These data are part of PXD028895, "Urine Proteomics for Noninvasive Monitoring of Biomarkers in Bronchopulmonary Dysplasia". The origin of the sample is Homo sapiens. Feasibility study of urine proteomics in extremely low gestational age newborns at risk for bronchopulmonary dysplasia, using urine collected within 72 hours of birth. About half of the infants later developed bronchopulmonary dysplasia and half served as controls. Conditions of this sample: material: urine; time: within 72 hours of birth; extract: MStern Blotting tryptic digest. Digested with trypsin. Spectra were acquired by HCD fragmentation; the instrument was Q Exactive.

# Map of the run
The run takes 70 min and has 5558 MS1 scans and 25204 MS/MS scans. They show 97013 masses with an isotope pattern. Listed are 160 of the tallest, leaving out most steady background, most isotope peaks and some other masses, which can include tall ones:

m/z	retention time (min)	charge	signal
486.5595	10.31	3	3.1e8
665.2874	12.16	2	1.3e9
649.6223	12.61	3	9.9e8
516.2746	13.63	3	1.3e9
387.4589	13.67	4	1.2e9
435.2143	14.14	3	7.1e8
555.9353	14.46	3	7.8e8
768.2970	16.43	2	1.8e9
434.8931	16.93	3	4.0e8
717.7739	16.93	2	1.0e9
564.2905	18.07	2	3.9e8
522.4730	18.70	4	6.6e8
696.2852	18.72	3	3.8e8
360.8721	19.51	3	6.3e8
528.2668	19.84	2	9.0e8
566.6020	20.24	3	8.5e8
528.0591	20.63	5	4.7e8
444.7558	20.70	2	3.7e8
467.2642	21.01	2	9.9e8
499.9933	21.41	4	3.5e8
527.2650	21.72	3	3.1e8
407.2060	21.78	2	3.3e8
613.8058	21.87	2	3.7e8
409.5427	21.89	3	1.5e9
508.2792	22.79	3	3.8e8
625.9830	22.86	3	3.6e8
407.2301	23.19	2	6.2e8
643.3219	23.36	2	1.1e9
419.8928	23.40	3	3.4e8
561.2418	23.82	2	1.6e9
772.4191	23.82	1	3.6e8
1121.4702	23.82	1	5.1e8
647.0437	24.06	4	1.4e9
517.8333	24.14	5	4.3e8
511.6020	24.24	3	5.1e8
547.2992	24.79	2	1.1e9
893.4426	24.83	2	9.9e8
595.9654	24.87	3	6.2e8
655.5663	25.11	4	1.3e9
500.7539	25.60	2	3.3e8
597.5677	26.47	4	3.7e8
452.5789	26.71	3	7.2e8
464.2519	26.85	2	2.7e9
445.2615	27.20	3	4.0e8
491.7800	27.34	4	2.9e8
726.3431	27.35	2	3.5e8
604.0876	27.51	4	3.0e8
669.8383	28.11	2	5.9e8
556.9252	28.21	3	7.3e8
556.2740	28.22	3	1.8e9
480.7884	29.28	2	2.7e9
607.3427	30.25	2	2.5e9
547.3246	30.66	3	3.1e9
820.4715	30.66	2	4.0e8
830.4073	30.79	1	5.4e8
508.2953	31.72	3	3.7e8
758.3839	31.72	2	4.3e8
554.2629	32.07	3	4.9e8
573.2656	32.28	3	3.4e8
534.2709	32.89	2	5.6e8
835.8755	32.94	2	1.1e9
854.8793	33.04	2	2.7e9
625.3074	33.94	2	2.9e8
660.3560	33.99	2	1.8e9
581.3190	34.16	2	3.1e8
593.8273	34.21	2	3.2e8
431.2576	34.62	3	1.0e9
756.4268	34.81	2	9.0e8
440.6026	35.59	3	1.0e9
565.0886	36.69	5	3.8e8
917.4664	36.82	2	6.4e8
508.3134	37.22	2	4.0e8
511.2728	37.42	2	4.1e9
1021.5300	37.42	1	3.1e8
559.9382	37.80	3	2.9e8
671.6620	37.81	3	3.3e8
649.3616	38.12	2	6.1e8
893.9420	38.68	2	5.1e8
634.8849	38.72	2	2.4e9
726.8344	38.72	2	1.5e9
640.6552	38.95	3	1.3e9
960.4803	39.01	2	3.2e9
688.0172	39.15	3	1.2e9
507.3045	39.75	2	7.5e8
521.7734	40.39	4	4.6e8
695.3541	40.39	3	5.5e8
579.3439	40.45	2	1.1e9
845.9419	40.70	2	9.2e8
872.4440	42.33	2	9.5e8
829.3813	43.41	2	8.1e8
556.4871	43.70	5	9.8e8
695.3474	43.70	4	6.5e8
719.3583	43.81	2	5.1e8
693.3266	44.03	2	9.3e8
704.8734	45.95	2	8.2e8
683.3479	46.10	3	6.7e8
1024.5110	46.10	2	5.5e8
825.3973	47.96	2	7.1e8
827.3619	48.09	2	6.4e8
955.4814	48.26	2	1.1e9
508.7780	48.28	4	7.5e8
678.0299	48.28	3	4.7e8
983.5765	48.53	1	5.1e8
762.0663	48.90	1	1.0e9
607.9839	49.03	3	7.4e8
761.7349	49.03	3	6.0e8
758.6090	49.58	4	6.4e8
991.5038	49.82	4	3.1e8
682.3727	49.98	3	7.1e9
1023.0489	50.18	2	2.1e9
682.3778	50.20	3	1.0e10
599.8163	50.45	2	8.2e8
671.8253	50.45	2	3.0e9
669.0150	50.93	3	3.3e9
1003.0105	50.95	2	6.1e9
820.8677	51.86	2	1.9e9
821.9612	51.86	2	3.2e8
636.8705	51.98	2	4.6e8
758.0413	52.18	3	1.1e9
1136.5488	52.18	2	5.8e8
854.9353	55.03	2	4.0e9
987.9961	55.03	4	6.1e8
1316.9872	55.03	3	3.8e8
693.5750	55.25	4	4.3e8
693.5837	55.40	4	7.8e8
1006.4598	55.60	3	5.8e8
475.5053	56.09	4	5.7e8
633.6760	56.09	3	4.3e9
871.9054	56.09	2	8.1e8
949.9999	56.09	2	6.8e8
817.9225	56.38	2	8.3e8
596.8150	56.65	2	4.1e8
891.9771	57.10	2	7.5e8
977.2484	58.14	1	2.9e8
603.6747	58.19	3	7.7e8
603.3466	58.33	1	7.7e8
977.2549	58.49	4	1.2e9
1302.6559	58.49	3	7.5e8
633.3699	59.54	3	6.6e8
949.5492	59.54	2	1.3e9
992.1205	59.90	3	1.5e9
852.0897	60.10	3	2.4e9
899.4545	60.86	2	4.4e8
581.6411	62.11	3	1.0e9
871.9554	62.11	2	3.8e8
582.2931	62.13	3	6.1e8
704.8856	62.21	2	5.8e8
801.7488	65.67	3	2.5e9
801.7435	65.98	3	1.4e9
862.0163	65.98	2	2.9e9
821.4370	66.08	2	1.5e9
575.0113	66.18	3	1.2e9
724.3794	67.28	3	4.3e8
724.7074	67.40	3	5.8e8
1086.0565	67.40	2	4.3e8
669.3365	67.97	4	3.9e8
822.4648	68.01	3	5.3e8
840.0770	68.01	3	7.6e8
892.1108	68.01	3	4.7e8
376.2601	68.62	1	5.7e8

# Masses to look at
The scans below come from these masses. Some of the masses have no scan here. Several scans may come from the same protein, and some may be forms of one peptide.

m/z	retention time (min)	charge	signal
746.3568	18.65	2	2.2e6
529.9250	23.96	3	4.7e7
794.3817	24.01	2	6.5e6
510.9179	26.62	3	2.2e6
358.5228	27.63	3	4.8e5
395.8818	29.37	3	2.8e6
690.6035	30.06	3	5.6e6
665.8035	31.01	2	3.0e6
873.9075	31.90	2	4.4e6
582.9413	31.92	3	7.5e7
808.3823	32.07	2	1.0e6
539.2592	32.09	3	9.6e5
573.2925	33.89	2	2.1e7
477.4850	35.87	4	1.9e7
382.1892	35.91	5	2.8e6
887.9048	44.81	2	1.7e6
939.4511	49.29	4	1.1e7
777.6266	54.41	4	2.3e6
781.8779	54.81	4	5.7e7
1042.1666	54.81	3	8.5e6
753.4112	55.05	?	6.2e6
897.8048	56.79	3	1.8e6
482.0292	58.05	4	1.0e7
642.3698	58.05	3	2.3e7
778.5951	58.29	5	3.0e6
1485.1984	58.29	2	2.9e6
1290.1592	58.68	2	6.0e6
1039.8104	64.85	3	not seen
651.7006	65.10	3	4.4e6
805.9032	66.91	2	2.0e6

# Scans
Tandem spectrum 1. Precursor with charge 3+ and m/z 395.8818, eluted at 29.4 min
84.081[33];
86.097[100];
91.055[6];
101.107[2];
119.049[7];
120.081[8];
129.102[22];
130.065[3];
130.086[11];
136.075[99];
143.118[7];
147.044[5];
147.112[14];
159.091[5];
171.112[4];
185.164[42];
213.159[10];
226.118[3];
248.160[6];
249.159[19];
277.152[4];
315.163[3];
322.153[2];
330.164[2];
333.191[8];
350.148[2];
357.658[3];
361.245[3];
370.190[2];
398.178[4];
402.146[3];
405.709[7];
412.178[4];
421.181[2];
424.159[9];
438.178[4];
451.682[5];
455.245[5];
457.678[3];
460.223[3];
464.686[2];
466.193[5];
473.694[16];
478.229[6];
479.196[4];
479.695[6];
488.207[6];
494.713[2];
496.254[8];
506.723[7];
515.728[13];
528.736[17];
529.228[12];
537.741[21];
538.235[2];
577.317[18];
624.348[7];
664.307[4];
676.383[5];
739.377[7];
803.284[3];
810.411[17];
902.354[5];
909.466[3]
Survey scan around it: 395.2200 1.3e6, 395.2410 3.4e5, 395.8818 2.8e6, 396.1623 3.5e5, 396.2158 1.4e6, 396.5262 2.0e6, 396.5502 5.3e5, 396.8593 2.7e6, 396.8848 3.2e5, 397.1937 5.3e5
Peaks accounted for: {"86.097": "Imm-L/I", "136.075": "Imm-Y", "185.164": "int LV-CO", "84.081": "Imm-K-NH3", "129.102": "y1-H2O", "249.159": "a2", "810.411": "y6", "147.112": "y1", "130.086": "y1-NH3", "213.159": "int LV", "333.191": "y2", "496.254": "y3", "739.377": "y5", "143.118": "int VA-CO", "405.709": "y6²⁺", "624.348": "y4", "478.229": "int ADKY", "455.245": "y7²⁺", "159.091": "Imm-W", "171.112": "int VA", "277.152": "b2", "315.163": "int ADK", "370.190": "y5²⁺", "350.148": "int YW", "322.153": "int YW-CO", "101.107": "Imm-K"}
Match: YLVADKYWK
Chance of being right: 99%
Source protein: Lysosomal Pro-X carboxypeptidase (PRCP, P42785)

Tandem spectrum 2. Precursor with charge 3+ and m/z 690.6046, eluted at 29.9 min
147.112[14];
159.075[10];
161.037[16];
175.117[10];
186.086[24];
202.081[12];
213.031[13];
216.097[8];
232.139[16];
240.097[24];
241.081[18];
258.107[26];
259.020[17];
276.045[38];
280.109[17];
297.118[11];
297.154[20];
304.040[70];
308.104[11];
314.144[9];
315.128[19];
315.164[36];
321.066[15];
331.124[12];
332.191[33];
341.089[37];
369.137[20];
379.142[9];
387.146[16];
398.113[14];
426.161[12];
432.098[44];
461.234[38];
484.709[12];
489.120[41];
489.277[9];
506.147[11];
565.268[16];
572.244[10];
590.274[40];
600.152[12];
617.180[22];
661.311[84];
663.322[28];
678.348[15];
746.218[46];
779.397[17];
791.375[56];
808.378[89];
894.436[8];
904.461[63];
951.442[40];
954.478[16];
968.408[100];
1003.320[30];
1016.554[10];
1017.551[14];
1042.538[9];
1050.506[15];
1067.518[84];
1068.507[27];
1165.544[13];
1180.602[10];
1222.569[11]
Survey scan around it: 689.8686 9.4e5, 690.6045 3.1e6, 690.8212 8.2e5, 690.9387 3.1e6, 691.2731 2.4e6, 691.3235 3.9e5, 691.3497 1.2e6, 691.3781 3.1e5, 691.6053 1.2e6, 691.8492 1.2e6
Peaks accounted for: {"968.408": "y8", "808.378": "y7", "661.311": "y6", "746.218": "b6", "432.098": "b3", "489.120": "b4", "590.274": "y5", "461.234": "y4", "315.164": "y3-NH3", "332.191": "y3", "1003.320": "b8", "617.180": "b5", "369.137": "int EQE-H2O", "315.128": "int GQE", "387.146": "int EQE", "321.066": "b2", "147.112": "y1", "426.161": "int Q(-nh3)GQE", "600.152": "b5-NH3", "484.709": "y8²⁺", "297.118": "int Q(-nh3)GQ", "379.142": "int C(cam)FA"}
Match: C(cam)C(cam)Q(-nh3)GQEQEVC(cam)FAEEGQK
Chance of being right: 50%
Alternative assignments: C(cam)C(cam)QGQ(-nh3)EQEVC(cam)FAEEGQK, 25%; another sequence or form, 25%
The site of the modification is ambiguous.
Source protein: Alpha-fetoprotein (AFP, P02771), if the peptide is right

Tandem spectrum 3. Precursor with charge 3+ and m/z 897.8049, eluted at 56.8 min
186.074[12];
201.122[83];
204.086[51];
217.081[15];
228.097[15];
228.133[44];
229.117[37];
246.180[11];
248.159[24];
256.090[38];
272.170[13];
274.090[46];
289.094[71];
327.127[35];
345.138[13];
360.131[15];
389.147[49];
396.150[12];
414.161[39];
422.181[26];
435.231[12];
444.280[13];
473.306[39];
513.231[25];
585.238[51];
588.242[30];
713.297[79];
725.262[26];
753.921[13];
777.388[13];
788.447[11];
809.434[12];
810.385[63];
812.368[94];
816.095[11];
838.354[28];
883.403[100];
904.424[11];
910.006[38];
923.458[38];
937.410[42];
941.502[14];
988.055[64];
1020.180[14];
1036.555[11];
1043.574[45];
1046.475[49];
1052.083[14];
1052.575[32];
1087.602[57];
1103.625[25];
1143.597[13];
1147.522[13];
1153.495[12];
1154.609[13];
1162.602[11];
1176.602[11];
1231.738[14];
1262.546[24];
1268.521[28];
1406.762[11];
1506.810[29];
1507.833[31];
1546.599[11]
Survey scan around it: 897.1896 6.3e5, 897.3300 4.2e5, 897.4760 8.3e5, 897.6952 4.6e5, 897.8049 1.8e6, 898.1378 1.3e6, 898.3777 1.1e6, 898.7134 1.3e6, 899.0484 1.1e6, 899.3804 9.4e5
Peaks accounted for: {"201.122": "a2", "389.147": "b3", "1043.574": "y18-H2O²⁺", "228.133": "int GVA", "473.306": "y4", "229.117": "b2", "1052.575": "y18²⁺", "588.242": "b5", "360.131": "int C(cam)QA", "1231.738": "y10", "1143.597": "y20-NH3²⁺", "809.434": "y13-H2O²⁺", "246.180": "y2"}
Match: DLC(cam)QAQGVALQT(fo)M(ox)KQEFLINLVK
Chance of being right: 40%
Alternative assignments: another sequence or form, 60%
Source protein: Alpha-fetoprotein (AFP, P02771), if the peptide is right

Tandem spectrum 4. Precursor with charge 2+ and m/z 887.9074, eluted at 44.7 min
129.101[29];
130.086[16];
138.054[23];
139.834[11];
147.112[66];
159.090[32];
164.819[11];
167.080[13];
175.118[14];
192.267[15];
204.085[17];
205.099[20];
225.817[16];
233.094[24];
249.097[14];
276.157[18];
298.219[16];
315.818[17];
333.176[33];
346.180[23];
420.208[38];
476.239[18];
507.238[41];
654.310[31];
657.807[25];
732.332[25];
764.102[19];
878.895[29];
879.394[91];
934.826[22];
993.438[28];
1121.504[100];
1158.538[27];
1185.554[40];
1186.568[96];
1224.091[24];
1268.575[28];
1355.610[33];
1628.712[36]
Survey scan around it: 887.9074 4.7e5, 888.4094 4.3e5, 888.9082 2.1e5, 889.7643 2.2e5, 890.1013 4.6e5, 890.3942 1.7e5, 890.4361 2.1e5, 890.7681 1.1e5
Peaks accounted for: {"1121.504": "b9", "879.394": "b7", "147.112": "y1", "507.238": "y5", "420.208": "y4", "1628.712": "b14", "1355.610": "b11", "333.176": "y3", "654.310": "y6", "878.895": "prec-H2O²⁺", "129.101": "y1-H2O", "993.438": "b8", "1268.575": "b10", "732.332": "b6", "657.807": "y11²⁺", "346.180": "b3", "276.157": "y2", "130.086": "y1-NH3"}
Match: (fo)-FLGDRDFNQFSSGEK
Chance of being right: 85%
Alternative assignments: another sequence or form, 15%
Source protein: Alpha-fetoprotein (AFP, P02771)

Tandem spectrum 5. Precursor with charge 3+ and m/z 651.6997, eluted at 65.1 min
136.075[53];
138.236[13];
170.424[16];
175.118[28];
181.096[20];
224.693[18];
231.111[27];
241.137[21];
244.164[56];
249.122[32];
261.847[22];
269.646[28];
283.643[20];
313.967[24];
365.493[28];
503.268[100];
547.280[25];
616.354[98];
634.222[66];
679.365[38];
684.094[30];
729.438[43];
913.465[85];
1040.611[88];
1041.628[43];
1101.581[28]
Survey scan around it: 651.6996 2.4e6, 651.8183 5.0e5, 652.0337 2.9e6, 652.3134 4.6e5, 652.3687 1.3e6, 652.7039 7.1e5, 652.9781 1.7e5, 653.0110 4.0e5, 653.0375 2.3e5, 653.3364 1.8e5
Peaks accounted for: {"503.268": "y4", "616.354": "y5", "1040.611": "y9", "913.465": "b7", "136.075": "Imm-Y", "729.438": "y6", "679.365": "b5", "175.118": "y1", "547.280": "b9-H2O²⁺", "283.643": "b4²⁺"}
Match: (fo)-RHPFLYAPTILLWAAR
Chance of being right: 35%
Alternative assignments: another sequence or form, 65%
Source protein: Alpha-fetoprotein (AFP, P02771), if the peptide is right

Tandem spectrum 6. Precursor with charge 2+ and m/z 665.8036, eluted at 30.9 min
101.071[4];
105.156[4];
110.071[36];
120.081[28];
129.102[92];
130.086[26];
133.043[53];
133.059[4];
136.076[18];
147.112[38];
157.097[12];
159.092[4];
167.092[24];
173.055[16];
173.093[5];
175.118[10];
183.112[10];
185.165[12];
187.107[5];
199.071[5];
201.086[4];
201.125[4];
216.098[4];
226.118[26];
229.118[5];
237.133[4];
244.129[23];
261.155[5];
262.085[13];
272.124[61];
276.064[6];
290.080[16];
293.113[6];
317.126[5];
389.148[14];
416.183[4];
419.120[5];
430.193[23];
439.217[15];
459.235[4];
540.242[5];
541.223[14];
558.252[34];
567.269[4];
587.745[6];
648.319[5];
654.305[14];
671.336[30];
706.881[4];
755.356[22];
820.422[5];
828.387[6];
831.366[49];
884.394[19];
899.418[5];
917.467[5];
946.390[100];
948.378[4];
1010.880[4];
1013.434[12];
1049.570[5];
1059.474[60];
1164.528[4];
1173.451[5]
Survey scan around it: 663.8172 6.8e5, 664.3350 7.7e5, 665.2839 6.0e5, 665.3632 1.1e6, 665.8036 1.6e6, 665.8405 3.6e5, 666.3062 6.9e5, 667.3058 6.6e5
Peaks accounted for: {"946.390": "y8", "129.102": "y1-H2O", "272.124": "b3", "1059.474": "y9", "133.043": "Imm-C(cam)", "831.366": "y7", "147.112": "y1", "558.252": "y5", "671.336": "y6", "130.086": "y1-NH3", "430.193": "y4", "244.129": "a3", "173.055": "b2", "389.148": "int LDC(cam)", "541.223": "y5-NH3", "654.305": "y6-NH3", "276.064": "int DC(cam)", "540.242": "y5-H2O", "229.118": "int LD", "101.071": "Imm-Q", "201.125": "int LD-CO", "416.183": "y7²⁺"}
Match: GDVLDC(cam)LQD(-h2o)GEK
Chance of being right: 75%
Alternative assignments: GDVLDC(cam)LQDGE(-h2o)K, 10%
The site of the modification is ambiguous.
Source protein: Alpha-fetoprotein (AFP, P02771)

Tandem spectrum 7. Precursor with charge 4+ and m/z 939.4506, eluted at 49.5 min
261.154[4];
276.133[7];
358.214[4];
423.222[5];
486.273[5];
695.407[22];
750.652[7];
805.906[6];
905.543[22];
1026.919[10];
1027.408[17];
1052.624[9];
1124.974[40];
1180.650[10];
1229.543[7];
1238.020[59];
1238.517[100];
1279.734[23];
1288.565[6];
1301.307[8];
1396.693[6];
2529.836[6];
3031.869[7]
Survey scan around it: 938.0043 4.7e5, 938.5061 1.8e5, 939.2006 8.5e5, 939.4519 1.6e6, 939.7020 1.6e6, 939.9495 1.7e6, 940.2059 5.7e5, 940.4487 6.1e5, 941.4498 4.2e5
Peaks accounted for: {"1238.517": "y20²⁺", "1279.734": "b12", "905.543": "b9", "695.407": "b7", "1027.408": "y16²⁺", "1180.650": "b11", "1052.624": "b10", "276.133": "int FQ", "750.652": "y18³⁺", "423.222": "int VPEP", "486.273": "int PLFQ", "358.214": "int PLF", "261.154": "y2"}
Match: KPTPASIPLFQVPEPVTS(fo)C(cam)EAYEEDRETFM(ox)NK
Chance of being right: 15%
Alternative assignments: KPTPASIPLFQVPEPVTSC(cam)EAYEEDRET(fo)FM(ox)NK, 10%; KPTPASIPLFQVPEPVT(fo)SC(cam)EAYEEDRETFM(ox)NK, 10%; another sequence or form, 65%
The site of the modification is ambiguous.
Source protein: Alpha-fetoprotein (AFP, P02771), if the peptide is right

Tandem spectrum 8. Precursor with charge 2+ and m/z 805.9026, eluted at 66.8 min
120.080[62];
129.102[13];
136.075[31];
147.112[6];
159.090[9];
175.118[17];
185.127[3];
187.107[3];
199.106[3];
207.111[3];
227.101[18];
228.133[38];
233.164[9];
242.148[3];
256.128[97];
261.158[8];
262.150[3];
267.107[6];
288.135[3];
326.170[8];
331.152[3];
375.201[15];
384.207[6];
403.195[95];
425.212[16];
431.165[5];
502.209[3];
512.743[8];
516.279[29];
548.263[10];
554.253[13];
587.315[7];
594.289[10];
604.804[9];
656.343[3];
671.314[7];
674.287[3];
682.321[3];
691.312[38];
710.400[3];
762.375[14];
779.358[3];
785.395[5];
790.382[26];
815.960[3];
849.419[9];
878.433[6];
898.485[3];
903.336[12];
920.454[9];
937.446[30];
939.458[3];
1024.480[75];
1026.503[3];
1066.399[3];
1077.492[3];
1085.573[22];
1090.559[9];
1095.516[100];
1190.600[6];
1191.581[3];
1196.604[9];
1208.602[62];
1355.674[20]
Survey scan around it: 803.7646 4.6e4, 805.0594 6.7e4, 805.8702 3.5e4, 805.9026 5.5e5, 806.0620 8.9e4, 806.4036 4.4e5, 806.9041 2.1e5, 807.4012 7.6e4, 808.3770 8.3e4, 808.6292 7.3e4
Peaks accounted for: {"1095.516": "y9", "256.128": "b2", "403.195": "b3", "1024.480": "y8", "120.080": "Imm-F", "1208.602": "y10", "691.312": "y5", "228.133": "a2", "136.075": "Imm-Y", "937.446": "y7", "516.279": "b4", "790.382": "y6", "1355.674": "y11", "175.118": "y1", "425.212": "y3", "375.201": "a3", "554.253": "y4", "548.263": "y9²⁺", "233.164": "int IF-CO", "604.804": "y10²⁺", "512.743": "y8²⁺", "261.158": "int IF", "587.315": "b5", "1190.600": "y10-H2O", "267.107": "int HE", "656.343": "b6-H2O", "262.150": "y2", "1191.581": "y10-NH3", "674.287": "y5-NH3", "185.127": "int LA"}
Match: (fo)-NIFLASFVHEYSR
Chance of being right: 90%
Source protein: Alpha-fetoprotein (AFP, P02771)

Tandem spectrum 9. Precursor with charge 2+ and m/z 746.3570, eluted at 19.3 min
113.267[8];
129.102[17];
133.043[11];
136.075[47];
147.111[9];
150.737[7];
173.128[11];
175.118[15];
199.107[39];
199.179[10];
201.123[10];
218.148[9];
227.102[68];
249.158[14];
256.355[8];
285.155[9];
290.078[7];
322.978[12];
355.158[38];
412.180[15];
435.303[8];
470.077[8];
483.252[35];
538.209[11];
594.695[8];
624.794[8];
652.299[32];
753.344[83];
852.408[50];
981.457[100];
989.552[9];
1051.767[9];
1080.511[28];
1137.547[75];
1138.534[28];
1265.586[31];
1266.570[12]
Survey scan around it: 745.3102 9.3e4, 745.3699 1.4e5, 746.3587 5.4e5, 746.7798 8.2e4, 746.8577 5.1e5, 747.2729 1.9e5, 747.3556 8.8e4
Peaks accounted for: {"981.457": "y8", "753.344": "y6", "1137.547": "y10", "227.102": "b2", "852.408": "y7", "136.075": "Imm-Y", "199.107": "a2", "355.158": "b3", "652.299": "y5", "1265.586": "y11", "1080.511": "y9", "412.180": "b4", "175.118": "y1", "173.128": "int VT-CO", "201.123": "int VT", "285.155": "int QGV", "624.794": "y11-NH3²⁺"}
Match: PEQGVEVTGQYER
Chance of being right: 99%
Source protein: Inter-alpha-trypsin inhibitor heavy chain H4 (ITIH4, Q14624)

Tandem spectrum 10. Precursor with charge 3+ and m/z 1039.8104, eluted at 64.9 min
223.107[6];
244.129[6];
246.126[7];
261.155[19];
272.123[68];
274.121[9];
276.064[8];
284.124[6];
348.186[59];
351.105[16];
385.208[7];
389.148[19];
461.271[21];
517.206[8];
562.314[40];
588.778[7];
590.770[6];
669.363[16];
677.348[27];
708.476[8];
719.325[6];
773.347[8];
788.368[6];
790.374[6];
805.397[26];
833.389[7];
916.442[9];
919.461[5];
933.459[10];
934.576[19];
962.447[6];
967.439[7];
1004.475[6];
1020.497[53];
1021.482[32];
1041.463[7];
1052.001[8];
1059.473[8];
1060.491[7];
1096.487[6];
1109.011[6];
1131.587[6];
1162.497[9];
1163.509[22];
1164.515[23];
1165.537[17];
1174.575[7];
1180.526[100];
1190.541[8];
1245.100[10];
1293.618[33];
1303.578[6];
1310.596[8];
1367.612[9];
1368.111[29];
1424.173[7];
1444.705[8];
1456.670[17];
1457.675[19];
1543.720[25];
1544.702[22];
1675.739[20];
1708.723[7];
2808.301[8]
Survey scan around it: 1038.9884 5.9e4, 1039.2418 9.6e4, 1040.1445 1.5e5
Peaks accounted for: {"1180.526": "y10", "272.123": "b3", "348.186": "y3", "1020.497": "y9", "562.314": "y5", "1293.618": "y11", "677.348": "y6", "805.397": "y7", "1543.720": "y13", "1164.515": "y20-NH3²⁺", "1163.509": "y10-NH3", "461.271": "y4", "389.148": "int LDC(cam)", "1457.675": "y12+i", "261.155": "y2", "1456.670": "y12", "933.459": "y8", "274.121": "int C(cam)L", "916.442": "y8-NH3", "1162.497": "y10-H2O", "773.347": "b7", "276.064": "int DC(cam)", "517.206": "int DC(cam)LQ", "385.208": "b4", "246.126": "int C(cam)L-CO", "244.129": "a3", "788.368": "y7-NH3", "1109.011": "y19²⁺", "590.770": "y10²⁺"}
Match: GDVLDC(cam)LQDGEKIMSYIC(cam)SQQDTLSNK
Chance of being right: 99%
Source protein: Alpha-fetoprotein (AFP, P02771)

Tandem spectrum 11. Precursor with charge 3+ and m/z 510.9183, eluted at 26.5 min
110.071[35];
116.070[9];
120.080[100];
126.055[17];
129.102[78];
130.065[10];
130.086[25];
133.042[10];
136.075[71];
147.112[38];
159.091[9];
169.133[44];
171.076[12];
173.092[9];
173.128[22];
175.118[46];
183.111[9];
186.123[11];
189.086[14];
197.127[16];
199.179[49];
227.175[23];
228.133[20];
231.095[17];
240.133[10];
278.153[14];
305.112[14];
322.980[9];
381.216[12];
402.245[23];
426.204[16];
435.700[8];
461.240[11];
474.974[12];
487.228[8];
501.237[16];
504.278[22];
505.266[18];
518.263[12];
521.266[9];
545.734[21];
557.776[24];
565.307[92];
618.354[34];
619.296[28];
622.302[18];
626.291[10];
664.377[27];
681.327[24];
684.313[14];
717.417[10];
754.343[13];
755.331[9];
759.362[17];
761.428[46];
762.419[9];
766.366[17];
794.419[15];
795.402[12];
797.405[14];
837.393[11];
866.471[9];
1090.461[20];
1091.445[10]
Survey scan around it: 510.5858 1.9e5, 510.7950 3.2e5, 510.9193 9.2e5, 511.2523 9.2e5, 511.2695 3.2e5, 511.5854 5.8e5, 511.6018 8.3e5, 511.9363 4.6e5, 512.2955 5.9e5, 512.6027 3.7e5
Peaks accounted for: {"129.102": "y1-H2O", "147.112": "y1", "110.071": "Imm-H", "130.086": "y1-NH3", "557.776": "y10²⁺", "622.302": "y6", "759.362": "y7", "501.237": "y9²⁺", "189.086": "a2", "278.153": "y2", "435.700": "y8-NH3²⁺"}
Match: ESSLLNQHACAVMK
Chance of being right: 90%
Source protein: Alpha-fetoprotein (AFP, P02771)

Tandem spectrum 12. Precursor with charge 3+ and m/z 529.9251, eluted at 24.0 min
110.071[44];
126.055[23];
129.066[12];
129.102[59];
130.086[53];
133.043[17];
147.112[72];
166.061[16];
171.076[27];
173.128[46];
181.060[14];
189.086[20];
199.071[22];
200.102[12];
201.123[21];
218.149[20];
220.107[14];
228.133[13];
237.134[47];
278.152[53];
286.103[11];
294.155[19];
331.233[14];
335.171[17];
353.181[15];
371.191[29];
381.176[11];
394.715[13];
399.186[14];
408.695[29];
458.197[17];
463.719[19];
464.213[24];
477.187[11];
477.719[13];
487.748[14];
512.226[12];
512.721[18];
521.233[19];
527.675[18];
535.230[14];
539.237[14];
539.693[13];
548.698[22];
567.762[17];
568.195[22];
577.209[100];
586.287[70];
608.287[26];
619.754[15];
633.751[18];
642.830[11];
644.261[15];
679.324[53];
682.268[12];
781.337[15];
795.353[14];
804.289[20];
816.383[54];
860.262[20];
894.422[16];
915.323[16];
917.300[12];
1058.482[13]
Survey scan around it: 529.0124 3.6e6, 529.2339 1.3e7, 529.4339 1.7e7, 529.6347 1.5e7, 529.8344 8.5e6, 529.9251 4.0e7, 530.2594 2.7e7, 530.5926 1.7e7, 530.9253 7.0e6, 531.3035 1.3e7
Relative to scan 11, this peptide measures about 57.02 Da heavier. Recurring here: that scan's y1 and y2. Moved by the same mass, divided by the ion's charge: scan 11's y6 to 679.324, y7 to 816.383, y10²⁺ to 586.287.
Peaks accounted for: {"147.112": "y1", "586.287": "y10²⁺", "129.102": "y1-H2O", "816.383": "y7", "278.152": "y2", "679.324": "y6", "130.086": "y1-NH3", "110.071": "Imm-H", "408.695": "y7²⁺", "608.287": "y5", "464.213": "y8-NH3²⁺", "199.071": "b2-H2O", "189.086": "a2", "521.233": "y9-NH3²⁺", "133.043": "Imm-C(cam)", "399.186": "b4-H2O", "1058.482": "y9", "642.830": "y11²⁺", "286.103": "b3-H2O"}
Match: ESSLLNQHAC(cam)AVMK
Chance of being right: 99%
Source protein: Alpha-fetoprotein (AFP, P02771)

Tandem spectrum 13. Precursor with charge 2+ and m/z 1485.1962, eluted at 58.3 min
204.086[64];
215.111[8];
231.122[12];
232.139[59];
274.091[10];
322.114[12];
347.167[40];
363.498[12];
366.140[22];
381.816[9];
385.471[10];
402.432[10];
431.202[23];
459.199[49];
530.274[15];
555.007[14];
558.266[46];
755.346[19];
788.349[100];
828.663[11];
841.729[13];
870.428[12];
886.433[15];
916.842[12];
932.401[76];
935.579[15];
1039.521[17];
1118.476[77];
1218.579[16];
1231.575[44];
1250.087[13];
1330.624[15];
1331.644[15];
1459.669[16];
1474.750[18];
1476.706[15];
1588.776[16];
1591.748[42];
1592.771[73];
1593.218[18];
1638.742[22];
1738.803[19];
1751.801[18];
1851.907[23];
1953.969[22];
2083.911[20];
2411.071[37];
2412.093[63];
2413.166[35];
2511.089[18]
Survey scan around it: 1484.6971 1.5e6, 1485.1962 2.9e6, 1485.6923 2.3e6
Peaks accounted for: {"788.349": "y8", "1118.476": "y11", "932.401": "y10", "2412.093": "y23", "232.139": "y2", "459.199": "b4", "558.266": "b5", "1231.575": "y12", "347.167": "y3", "431.202": "a4", "1851.907": "b17", "2083.911": "y19", "755.346": "b8-H2O", "1738.803": "b16", "1751.801": "y16", "1459.669": "y14", "1218.579": "b12", "1330.624": "y13", "886.433": "b9", "215.111": "y2-NH3"}
Match: FSSHVGGTLGQFYQ(deam)EVLWGSPAASDDGR
Chance of being right: 90%
Source protein: Inter-alpha-trypsin inhibitor heavy chain H4 (ITIH4, Q14624)

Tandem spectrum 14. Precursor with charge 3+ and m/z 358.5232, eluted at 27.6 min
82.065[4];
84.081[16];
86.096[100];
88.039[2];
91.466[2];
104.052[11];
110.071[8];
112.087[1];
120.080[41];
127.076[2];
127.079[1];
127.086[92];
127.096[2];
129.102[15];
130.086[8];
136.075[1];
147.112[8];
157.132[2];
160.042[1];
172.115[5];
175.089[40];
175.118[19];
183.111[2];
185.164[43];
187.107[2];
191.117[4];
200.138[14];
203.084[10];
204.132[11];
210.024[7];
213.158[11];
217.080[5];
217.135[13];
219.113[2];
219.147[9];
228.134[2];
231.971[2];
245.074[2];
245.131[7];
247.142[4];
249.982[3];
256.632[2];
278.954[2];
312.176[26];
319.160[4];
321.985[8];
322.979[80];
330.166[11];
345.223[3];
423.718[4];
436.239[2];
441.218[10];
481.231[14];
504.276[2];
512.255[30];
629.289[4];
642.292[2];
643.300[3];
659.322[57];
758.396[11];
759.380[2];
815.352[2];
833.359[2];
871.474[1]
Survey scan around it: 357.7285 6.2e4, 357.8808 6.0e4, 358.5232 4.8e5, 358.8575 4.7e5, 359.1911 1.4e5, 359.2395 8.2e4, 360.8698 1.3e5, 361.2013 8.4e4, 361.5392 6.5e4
Peaks accounted for: {"86.096": "Imm-L/I", "659.322": "y5", "185.164": "int LV-CO", "120.080": "Imm-F", "175.089": "a2", "512.255": "y4", "312.176": "y2", "175.118": "y1", "217.135": "int ML-CO", "104.052": "Imm-M", "330.166": "y5²⁺", "213.158": "int LV", "758.396": "y6", "203.084": "b2", "441.218": "y3", "219.147": "int VF-CO", "110.071": "Imm-H", "245.131": "int ML", "191.117": "int FA-CO", "247.142": "int VF", "642.292": "y5-NH3", "219.113": "int FA", "256.632": "y4²⁺", "436.239": "y7²⁺", "112.087": "Imm-R-NH3", "871.474": "y7"}
Match: AMLVFAEHR
Chance of being right: 99%
Source protein: Lysosomal Pro-X carboxypeptidase (PRCP, P42785)

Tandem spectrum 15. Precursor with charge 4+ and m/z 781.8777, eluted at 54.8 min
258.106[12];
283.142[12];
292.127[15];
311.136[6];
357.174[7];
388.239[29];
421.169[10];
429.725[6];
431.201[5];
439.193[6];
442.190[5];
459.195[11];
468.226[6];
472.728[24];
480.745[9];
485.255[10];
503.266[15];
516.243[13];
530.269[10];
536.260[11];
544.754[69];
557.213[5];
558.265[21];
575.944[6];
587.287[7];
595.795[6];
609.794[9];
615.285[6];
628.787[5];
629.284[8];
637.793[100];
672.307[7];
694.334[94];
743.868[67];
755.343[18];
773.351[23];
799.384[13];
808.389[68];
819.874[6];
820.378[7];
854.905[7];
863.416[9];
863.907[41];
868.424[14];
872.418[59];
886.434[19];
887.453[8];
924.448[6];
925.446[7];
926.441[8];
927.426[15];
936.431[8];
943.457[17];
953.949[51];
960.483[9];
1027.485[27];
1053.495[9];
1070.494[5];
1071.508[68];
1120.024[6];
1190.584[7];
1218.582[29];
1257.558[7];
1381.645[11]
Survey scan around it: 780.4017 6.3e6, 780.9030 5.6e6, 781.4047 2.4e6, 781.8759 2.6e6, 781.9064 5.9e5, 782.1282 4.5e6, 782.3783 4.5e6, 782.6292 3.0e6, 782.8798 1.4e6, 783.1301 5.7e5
Relative to scan 13, this peptide measures about 155.10 Da heavier. Recurring here: scan 13's b4, b5, b9 and b12.
Peaks accounted for: {"637.793": "y12²⁺", "694.334": "y13²⁺", "544.754": "y11²⁺", "808.389": "y15²⁺", "1071.508": "b11", "743.868": "y14²⁺", "872.418": "y16²⁺", "953.949": "y17²⁺", "863.907": "y16-NH3²⁺", "1218.582": "b12", "388.239": "y3", "1027.485": "y18²⁺", "472.728": "y9²⁺", "773.351": "b8", "558.265": "b5", "886.434": "b9", "755.343": "b8-H2O", "943.457": "b10", "292.127": "int YQ", "503.266": "y4", "927.426": "y9-NH3", "868.424": "b9-H2O", "516.243": "y10²⁺", "799.384": "y15-H2O²⁺", "258.106": "int QE", "283.142": "int FY-CO", "1381.645": "b13", "459.195": "b4", "536.260": "b11²⁺", "421.169": "int YQE", "530.269": "a5", "485.255": "y4-H2O", "609.794": "b12²⁺", "1053.495": "b11-H2O", "863.416": "y16-H2O²⁺", "629.284": "y12-NH3²⁺", "926.441": "y9-H2O", "820.378": "b15²⁺+i", "357.174": "int QEV", "1190.584": "a12", "1257.558": "y12-NH3", "925.446": "b10-H2O", "672.307": "b7", "587.287": "a6", "439.193": "int QFY", "819.874": "b15²⁺", "615.285": "b6", "1120.024": "y20²⁺", "311.136": "int FY", "431.201": "a4", "442.190": "int PAASD", "1070.494": "y11-H2O", "628.787": "y12-H2O²⁺", "557.213": "int PAASDD"}
Match: FSSHVGGTLGQFYQEVLWGSPAASDDGRR
Chance of being right: 99%
Source protein: Inter-alpha-trypsin inhibitor heavy chain H4 (ITIH4, Q14624)

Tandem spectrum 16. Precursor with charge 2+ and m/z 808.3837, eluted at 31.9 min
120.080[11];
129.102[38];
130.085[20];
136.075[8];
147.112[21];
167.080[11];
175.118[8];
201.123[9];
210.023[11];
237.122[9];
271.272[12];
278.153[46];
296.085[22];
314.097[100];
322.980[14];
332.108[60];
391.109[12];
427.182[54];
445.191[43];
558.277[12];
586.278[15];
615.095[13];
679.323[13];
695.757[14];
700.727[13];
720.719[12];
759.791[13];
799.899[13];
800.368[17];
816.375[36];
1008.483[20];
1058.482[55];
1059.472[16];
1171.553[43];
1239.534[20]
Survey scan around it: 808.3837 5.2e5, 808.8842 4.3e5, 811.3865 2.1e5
Compared with scan 12, this peptide measures about 28.00 Da heavier. Recurring here: scan 12's y1, y2, y6, y7, y9 and y10²⁺.
Peaks accounted for: {"314.097": "b3-H2O", "332.108": "b3", "1058.482": "y9", "427.182": "b4-H2O", "278.153": "y2", "1171.553": "y10", "445.191": "b4", "129.102": "y1-H2O", "816.375": "y7", "147.112": "y1", "130.085": "y1-NH3", "1008.483": "b9", "1239.534": "b11", "800.368": "b7", "586.278": "y10²⁺", "679.323": "y6", "558.277": "b5", "201.123": "int SL"}
Match: (fo)-ESSLLNQHAC(cam)AVMK
Chance of being right: 90%
Source protein: Alpha-fetoprotein (AFP, P02771)

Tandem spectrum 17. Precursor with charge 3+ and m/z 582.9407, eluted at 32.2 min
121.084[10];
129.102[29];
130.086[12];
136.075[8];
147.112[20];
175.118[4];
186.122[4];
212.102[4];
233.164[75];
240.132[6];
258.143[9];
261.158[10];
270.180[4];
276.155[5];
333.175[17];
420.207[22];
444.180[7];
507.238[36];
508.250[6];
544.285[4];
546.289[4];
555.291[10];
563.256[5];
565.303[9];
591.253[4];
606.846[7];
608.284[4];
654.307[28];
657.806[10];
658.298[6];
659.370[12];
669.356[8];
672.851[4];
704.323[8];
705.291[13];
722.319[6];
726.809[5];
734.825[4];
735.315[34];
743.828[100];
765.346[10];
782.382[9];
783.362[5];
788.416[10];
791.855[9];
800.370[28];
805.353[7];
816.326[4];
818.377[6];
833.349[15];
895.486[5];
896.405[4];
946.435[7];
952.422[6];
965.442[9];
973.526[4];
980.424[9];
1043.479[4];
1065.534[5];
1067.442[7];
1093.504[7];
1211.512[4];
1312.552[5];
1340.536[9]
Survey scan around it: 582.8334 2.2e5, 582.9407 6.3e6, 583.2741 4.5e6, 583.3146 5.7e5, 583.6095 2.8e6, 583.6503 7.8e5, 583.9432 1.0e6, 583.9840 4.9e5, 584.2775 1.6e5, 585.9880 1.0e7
Relative to scan 4, the neutral mass is about 28.00 Da lighter. The peaks in common include scan 4's y1, y2, y3, y4, y5, y6 and y11²⁺. Moved by the same mass: scan 4's b8 to 965.442, b9 to 1093.504.
Peaks accounted for: {"743.828": "y13²⁺", "233.164": "a2", "507.238": "y5", "735.315": "y13-NH3²⁺", "129.102": "y1-H2O", "800.370": "y14²⁺", "654.307": "y6", "420.207": "y4", "147.112": "y1", "333.175": "y3", "130.086": "y1-NH3", "657.806": "y11²⁺", "261.158": "b2", "965.442": "b8", "258.143": "y2-H2O", "444.180": "int GDRD", "1093.504": "b9", "276.155": "y2", "734.825": "y13-H2O²⁺", "1043.479": "y9", "896.405": "y8"}
Match: FLGDRDFNQFSSGEK
Chance of being right: 99%
Source protein: Alpha-fetoprotein (AFP, P02771)

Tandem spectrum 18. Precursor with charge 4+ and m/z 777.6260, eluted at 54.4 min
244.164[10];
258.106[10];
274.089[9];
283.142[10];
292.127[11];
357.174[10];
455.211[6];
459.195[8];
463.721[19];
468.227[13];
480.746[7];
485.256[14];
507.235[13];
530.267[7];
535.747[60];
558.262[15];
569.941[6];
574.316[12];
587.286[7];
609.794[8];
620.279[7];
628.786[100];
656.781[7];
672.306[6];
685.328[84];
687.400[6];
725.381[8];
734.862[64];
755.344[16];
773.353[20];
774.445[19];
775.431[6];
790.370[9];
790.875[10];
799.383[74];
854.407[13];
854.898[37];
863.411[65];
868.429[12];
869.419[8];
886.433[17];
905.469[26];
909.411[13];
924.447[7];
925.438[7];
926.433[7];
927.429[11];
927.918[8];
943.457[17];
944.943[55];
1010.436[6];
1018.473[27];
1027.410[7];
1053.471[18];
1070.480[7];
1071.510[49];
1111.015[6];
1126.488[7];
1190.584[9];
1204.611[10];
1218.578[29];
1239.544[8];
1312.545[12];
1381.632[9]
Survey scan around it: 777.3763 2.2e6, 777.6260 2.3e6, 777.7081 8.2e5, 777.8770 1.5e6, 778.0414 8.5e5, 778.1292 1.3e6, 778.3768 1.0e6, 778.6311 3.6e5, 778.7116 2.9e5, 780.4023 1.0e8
Peaks accounted for: {"628.786": "y12-H2O²⁺", "685.328": "y13-H2O²⁺", "799.383": "y15-H2O²⁺", "734.862": "y14-H2O²⁺", "535.747": "y11-H2O²⁺", "1071.510": "b11", "854.898": "y16-H2O²⁺", "1218.578": "b12", "773.353": "b8", "463.721": "y9-H2O²⁺", "886.433": "b9", "943.457": "b10", "755.344": "b8-H2O", "558.262": "b5", "485.256": "y4-H2O", "507.235": "y10-H2O²⁺", "868.429": "b9-H2O", "927.429": "y9-NH3", "1190.584": "a12", "1381.632": "b13", "609.794": "b12²⁺", "459.195": "b4", "926.433": "y9-H2O", "530.267": "a5", "925.438": "b10-H2O", "1070.480": "y11-H2O", "672.306": "b7"}
Match: FSSHVGGTLGQFYQ(-nh3)EVLWGSPAASDDGRR
Chance of being right: 35%
Alternative assignments: another sequence or form, 65%
Source protein: Inter-alpha-trypsin inhibitor heavy chain H4 (ITIH4, Q14624), if the peptide is right

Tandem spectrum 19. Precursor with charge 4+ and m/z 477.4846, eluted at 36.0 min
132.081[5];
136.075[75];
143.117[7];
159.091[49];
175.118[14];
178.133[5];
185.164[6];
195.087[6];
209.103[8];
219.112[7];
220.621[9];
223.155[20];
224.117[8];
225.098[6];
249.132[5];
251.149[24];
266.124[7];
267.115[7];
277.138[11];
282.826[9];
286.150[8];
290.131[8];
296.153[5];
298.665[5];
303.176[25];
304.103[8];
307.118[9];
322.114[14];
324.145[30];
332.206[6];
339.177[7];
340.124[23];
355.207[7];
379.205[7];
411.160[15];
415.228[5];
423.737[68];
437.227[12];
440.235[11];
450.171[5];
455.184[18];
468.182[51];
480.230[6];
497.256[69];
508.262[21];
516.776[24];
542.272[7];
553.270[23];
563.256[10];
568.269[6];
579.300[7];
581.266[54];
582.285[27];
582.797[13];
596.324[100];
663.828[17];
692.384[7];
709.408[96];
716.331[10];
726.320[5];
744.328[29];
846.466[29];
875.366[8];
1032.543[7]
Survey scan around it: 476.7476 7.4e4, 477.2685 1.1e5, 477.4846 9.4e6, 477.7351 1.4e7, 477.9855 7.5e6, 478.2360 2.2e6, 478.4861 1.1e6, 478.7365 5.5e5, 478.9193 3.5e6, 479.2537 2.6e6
Peaks accounted for: {"596.324": "y5", "709.408": "y6", "136.075": "Imm-Y", "497.256": "y4", "423.737": "y7²⁺", "581.266": "b6", "468.182": "b5", "159.091": "Imm-W", "324.145": "int WH", "846.466": "y7", "744.328": "b7", "303.176": "y2", "516.776": "y8²⁺", "251.149": "int HL", "340.124": "b3", "553.270": "a6", "508.262": "y8-NH3²⁺", "223.155": "int HL-CO", "455.184": "int MWH", "663.828": "y10²⁺", "411.160": "b4", "322.114": "b3-H2O", "175.118": "y1", "437.227": "int WHL", "440.235": "y3", "563.256": "b6-H2O", "716.331": "a7", "282.826": "y7³⁺", "220.621": "y3²⁺", "875.366": "b8", "286.150": "y2-NH3", "209.103": "int HA", "1032.543": "y8", "355.207": "y6²⁺", "579.300": "y5-NH3", "379.205": "int HAGL", "692.384": "y6-NH3", "266.124": "int HQ", "568.269": "int MWHL", "195.087": "int GH", "480.230": "y4-NH3", "225.098": "int SH", "450.171": "b5-H2O", "726.320": "b7-H2O", "415.228": "y7-NH3²⁺", "249.132": "y4²⁺", "298.665": "y5²⁺"}
Match: DSHAGLYMWHLVGHQR
Chance of being right: 99%
Source protein: Secreted and transmembrane protein 1 (SECTM1, Q8WVN6)

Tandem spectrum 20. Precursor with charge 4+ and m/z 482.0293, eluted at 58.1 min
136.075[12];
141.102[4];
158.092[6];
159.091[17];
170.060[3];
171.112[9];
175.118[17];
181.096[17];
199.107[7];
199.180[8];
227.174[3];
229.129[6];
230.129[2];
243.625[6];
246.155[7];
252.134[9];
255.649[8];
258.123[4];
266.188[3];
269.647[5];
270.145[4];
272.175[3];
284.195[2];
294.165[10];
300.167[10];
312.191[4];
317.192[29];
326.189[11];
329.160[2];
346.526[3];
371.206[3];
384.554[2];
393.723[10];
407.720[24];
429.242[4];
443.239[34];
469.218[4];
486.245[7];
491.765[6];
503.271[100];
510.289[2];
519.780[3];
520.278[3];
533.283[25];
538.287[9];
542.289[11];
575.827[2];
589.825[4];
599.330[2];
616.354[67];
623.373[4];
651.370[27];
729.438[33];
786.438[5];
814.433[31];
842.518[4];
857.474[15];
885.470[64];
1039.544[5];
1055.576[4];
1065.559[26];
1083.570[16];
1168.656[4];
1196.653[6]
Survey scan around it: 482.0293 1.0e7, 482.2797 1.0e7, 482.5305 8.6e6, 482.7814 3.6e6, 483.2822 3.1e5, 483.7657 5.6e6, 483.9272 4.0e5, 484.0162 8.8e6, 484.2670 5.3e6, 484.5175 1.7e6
Peaks accounted for: {"503.271": "y4", "616.354": "y5", "885.470": "b7", "443.239": "b7²⁺", "729.438": "y6", "814.433": "b6", "317.192": "y3", "651.370": "b5", "1065.559": "b9-H2O", "533.283": "b9-H2O²⁺", "407.720": "b6²⁺", "175.118": "y1", "159.091": "Imm-W", "181.096": "int PT-H2O", "1083.570": "b9", "857.474": "a7", "136.075": "Imm-Y", "542.289": "b9²⁺", "326.189": "b5²⁺", "300.167": "y3-NH3", "294.165": "b2", "171.112": "int PT-CO", "538.287": "b4", "252.134": "int APT-H2O", "199.180": "int IL-CO", "199.107": "int PT", "486.245": "y4-NH3", "246.155": "y2", "229.129": "y2-NH3", "243.625": "y4-NH3²⁺", "491.765": "b8²⁺", "1196.653": "b10", "158.092": "y1-NH3", "786.438": "a6", "269.647": "b4²⁺", "312.191": "int PTI", "1055.576": "a9", "258.123": "int WA", "270.145": "int APT", "1168.656": "a10", "589.825": "b10-H2O²⁺", "842.518": "y7", "623.373": "a5", "520.278": "b4-H2O", "227.174": "int IL", "371.206": "int LWA", "329.160": "int WAA", "230.129": "int WA-CO", "599.330": "y5-NH3", "510.289": "a4"}
Match: RHPFLYAPTILLWAAR
Chance of being right: 99%
Source protein: Alpha-fetoprotein (AFP, P02771)

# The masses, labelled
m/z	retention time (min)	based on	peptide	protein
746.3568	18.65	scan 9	PEQGVEVTGQYER	ITIH4
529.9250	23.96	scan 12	ESSLLNQHAC(cam)AVMK	AFP
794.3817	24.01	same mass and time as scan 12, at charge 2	ESSLLNQHAC(cam)AVMK	AFP
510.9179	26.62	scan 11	ESSLLNQHACAVMK	AFP
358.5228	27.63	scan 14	AMLVFAEHR	PRCP
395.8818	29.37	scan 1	YLVADKYWK	PRCP
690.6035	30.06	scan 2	C(cam)C(cam)Q(-nh3)GQEQEVC(cam)FAEEGQK (only a guess)	AFP, if the peptide is right
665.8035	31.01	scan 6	GDVLDC(cam)LQD(-h2o)GEK (site uncertain)	AFP
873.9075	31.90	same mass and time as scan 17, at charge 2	FLGDRDFNQFSSGEK	AFP
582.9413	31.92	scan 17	FLGDRDFNQFSSGEK	AFP
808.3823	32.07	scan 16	(fo)-ESSLLNQHAC(cam)AVMK	AFP
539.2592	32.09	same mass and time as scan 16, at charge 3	(fo)-ESSLLNQHAC(cam)AVMK	AFP
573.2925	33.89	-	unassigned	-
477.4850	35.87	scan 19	DSHAGLYMWHLVGHQR	SECTM1
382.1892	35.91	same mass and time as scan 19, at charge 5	DSHAGLYMWHLVGHQR	SECTM1
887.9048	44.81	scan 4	(fo)-FLGDRDFNQFSSGEK	AFP
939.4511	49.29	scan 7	KPTPASIPLFQVPEPVTS(fo)C(cam)EAYEEDRETFM(ox)NK (only a guess)	AFP, if the peptide is right
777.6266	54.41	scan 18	FSSHVGGTLGQFYQ(-nh3)EVLWGSPAASDDGRR (only a guess)	ITIH4, if the peptide is right
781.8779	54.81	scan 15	FSSHVGGTLGQFYQEVLWGSPAASDDGRR	ITIH4
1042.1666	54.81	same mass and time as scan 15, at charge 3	FSSHVGGTLGQFYQEVLWGSPAASDDGRR	ITIH4
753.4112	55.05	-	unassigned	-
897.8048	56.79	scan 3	DLC(cam)QAQGVALQT(fo)M(ox)KQEFLINLVK (only a guess)	AFP, if the peptide is right
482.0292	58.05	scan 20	RHPFLYAPTILLWAAR	AFP
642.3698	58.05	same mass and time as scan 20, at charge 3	RHPFLYAPTILLWAAR	AFP
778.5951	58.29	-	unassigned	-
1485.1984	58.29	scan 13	FSSHVGGTLGQFYQ(deam)EVLWGSPAASDDGR	ITIH4
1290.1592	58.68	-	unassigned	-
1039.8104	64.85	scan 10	GDVLDC(cam)LQDGEKIMSYIC(cam)SQQDTLSNK	AFP
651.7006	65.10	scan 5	(fo)-RHPFLYAPTILLWAAR (only a guess)	AFP, if the peptide is right
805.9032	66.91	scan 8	(fo)-NIFLASFVHEYSR	AFP

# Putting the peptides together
- Scans 1 and 14: 2 peptides of Lysosomal Pro-X carboxypeptidase (PRCP, P42785). These scans cover residues 72-80 and 115-123 of its 496 residues.
- Scans 4, 6, 8, 10, 11, 12, 16, 17 and 20: 6 peptides of Alpha-fetoprotein (AFP, P02771). These scans cover residues 169-184, 215-228, 272-298 and 333-360 of its 609 residues. Scans 2, 3, 5 and 7 may belong here too.
- Scans 9, 13 and 15: 3 peptides of Inter-alpha-trypsin inhibitor heavy chain H4 (ITIH4, Q14624). These scans cover residues 763-775 and 867-895 of its 930 residues. Scan 18 may belong here too.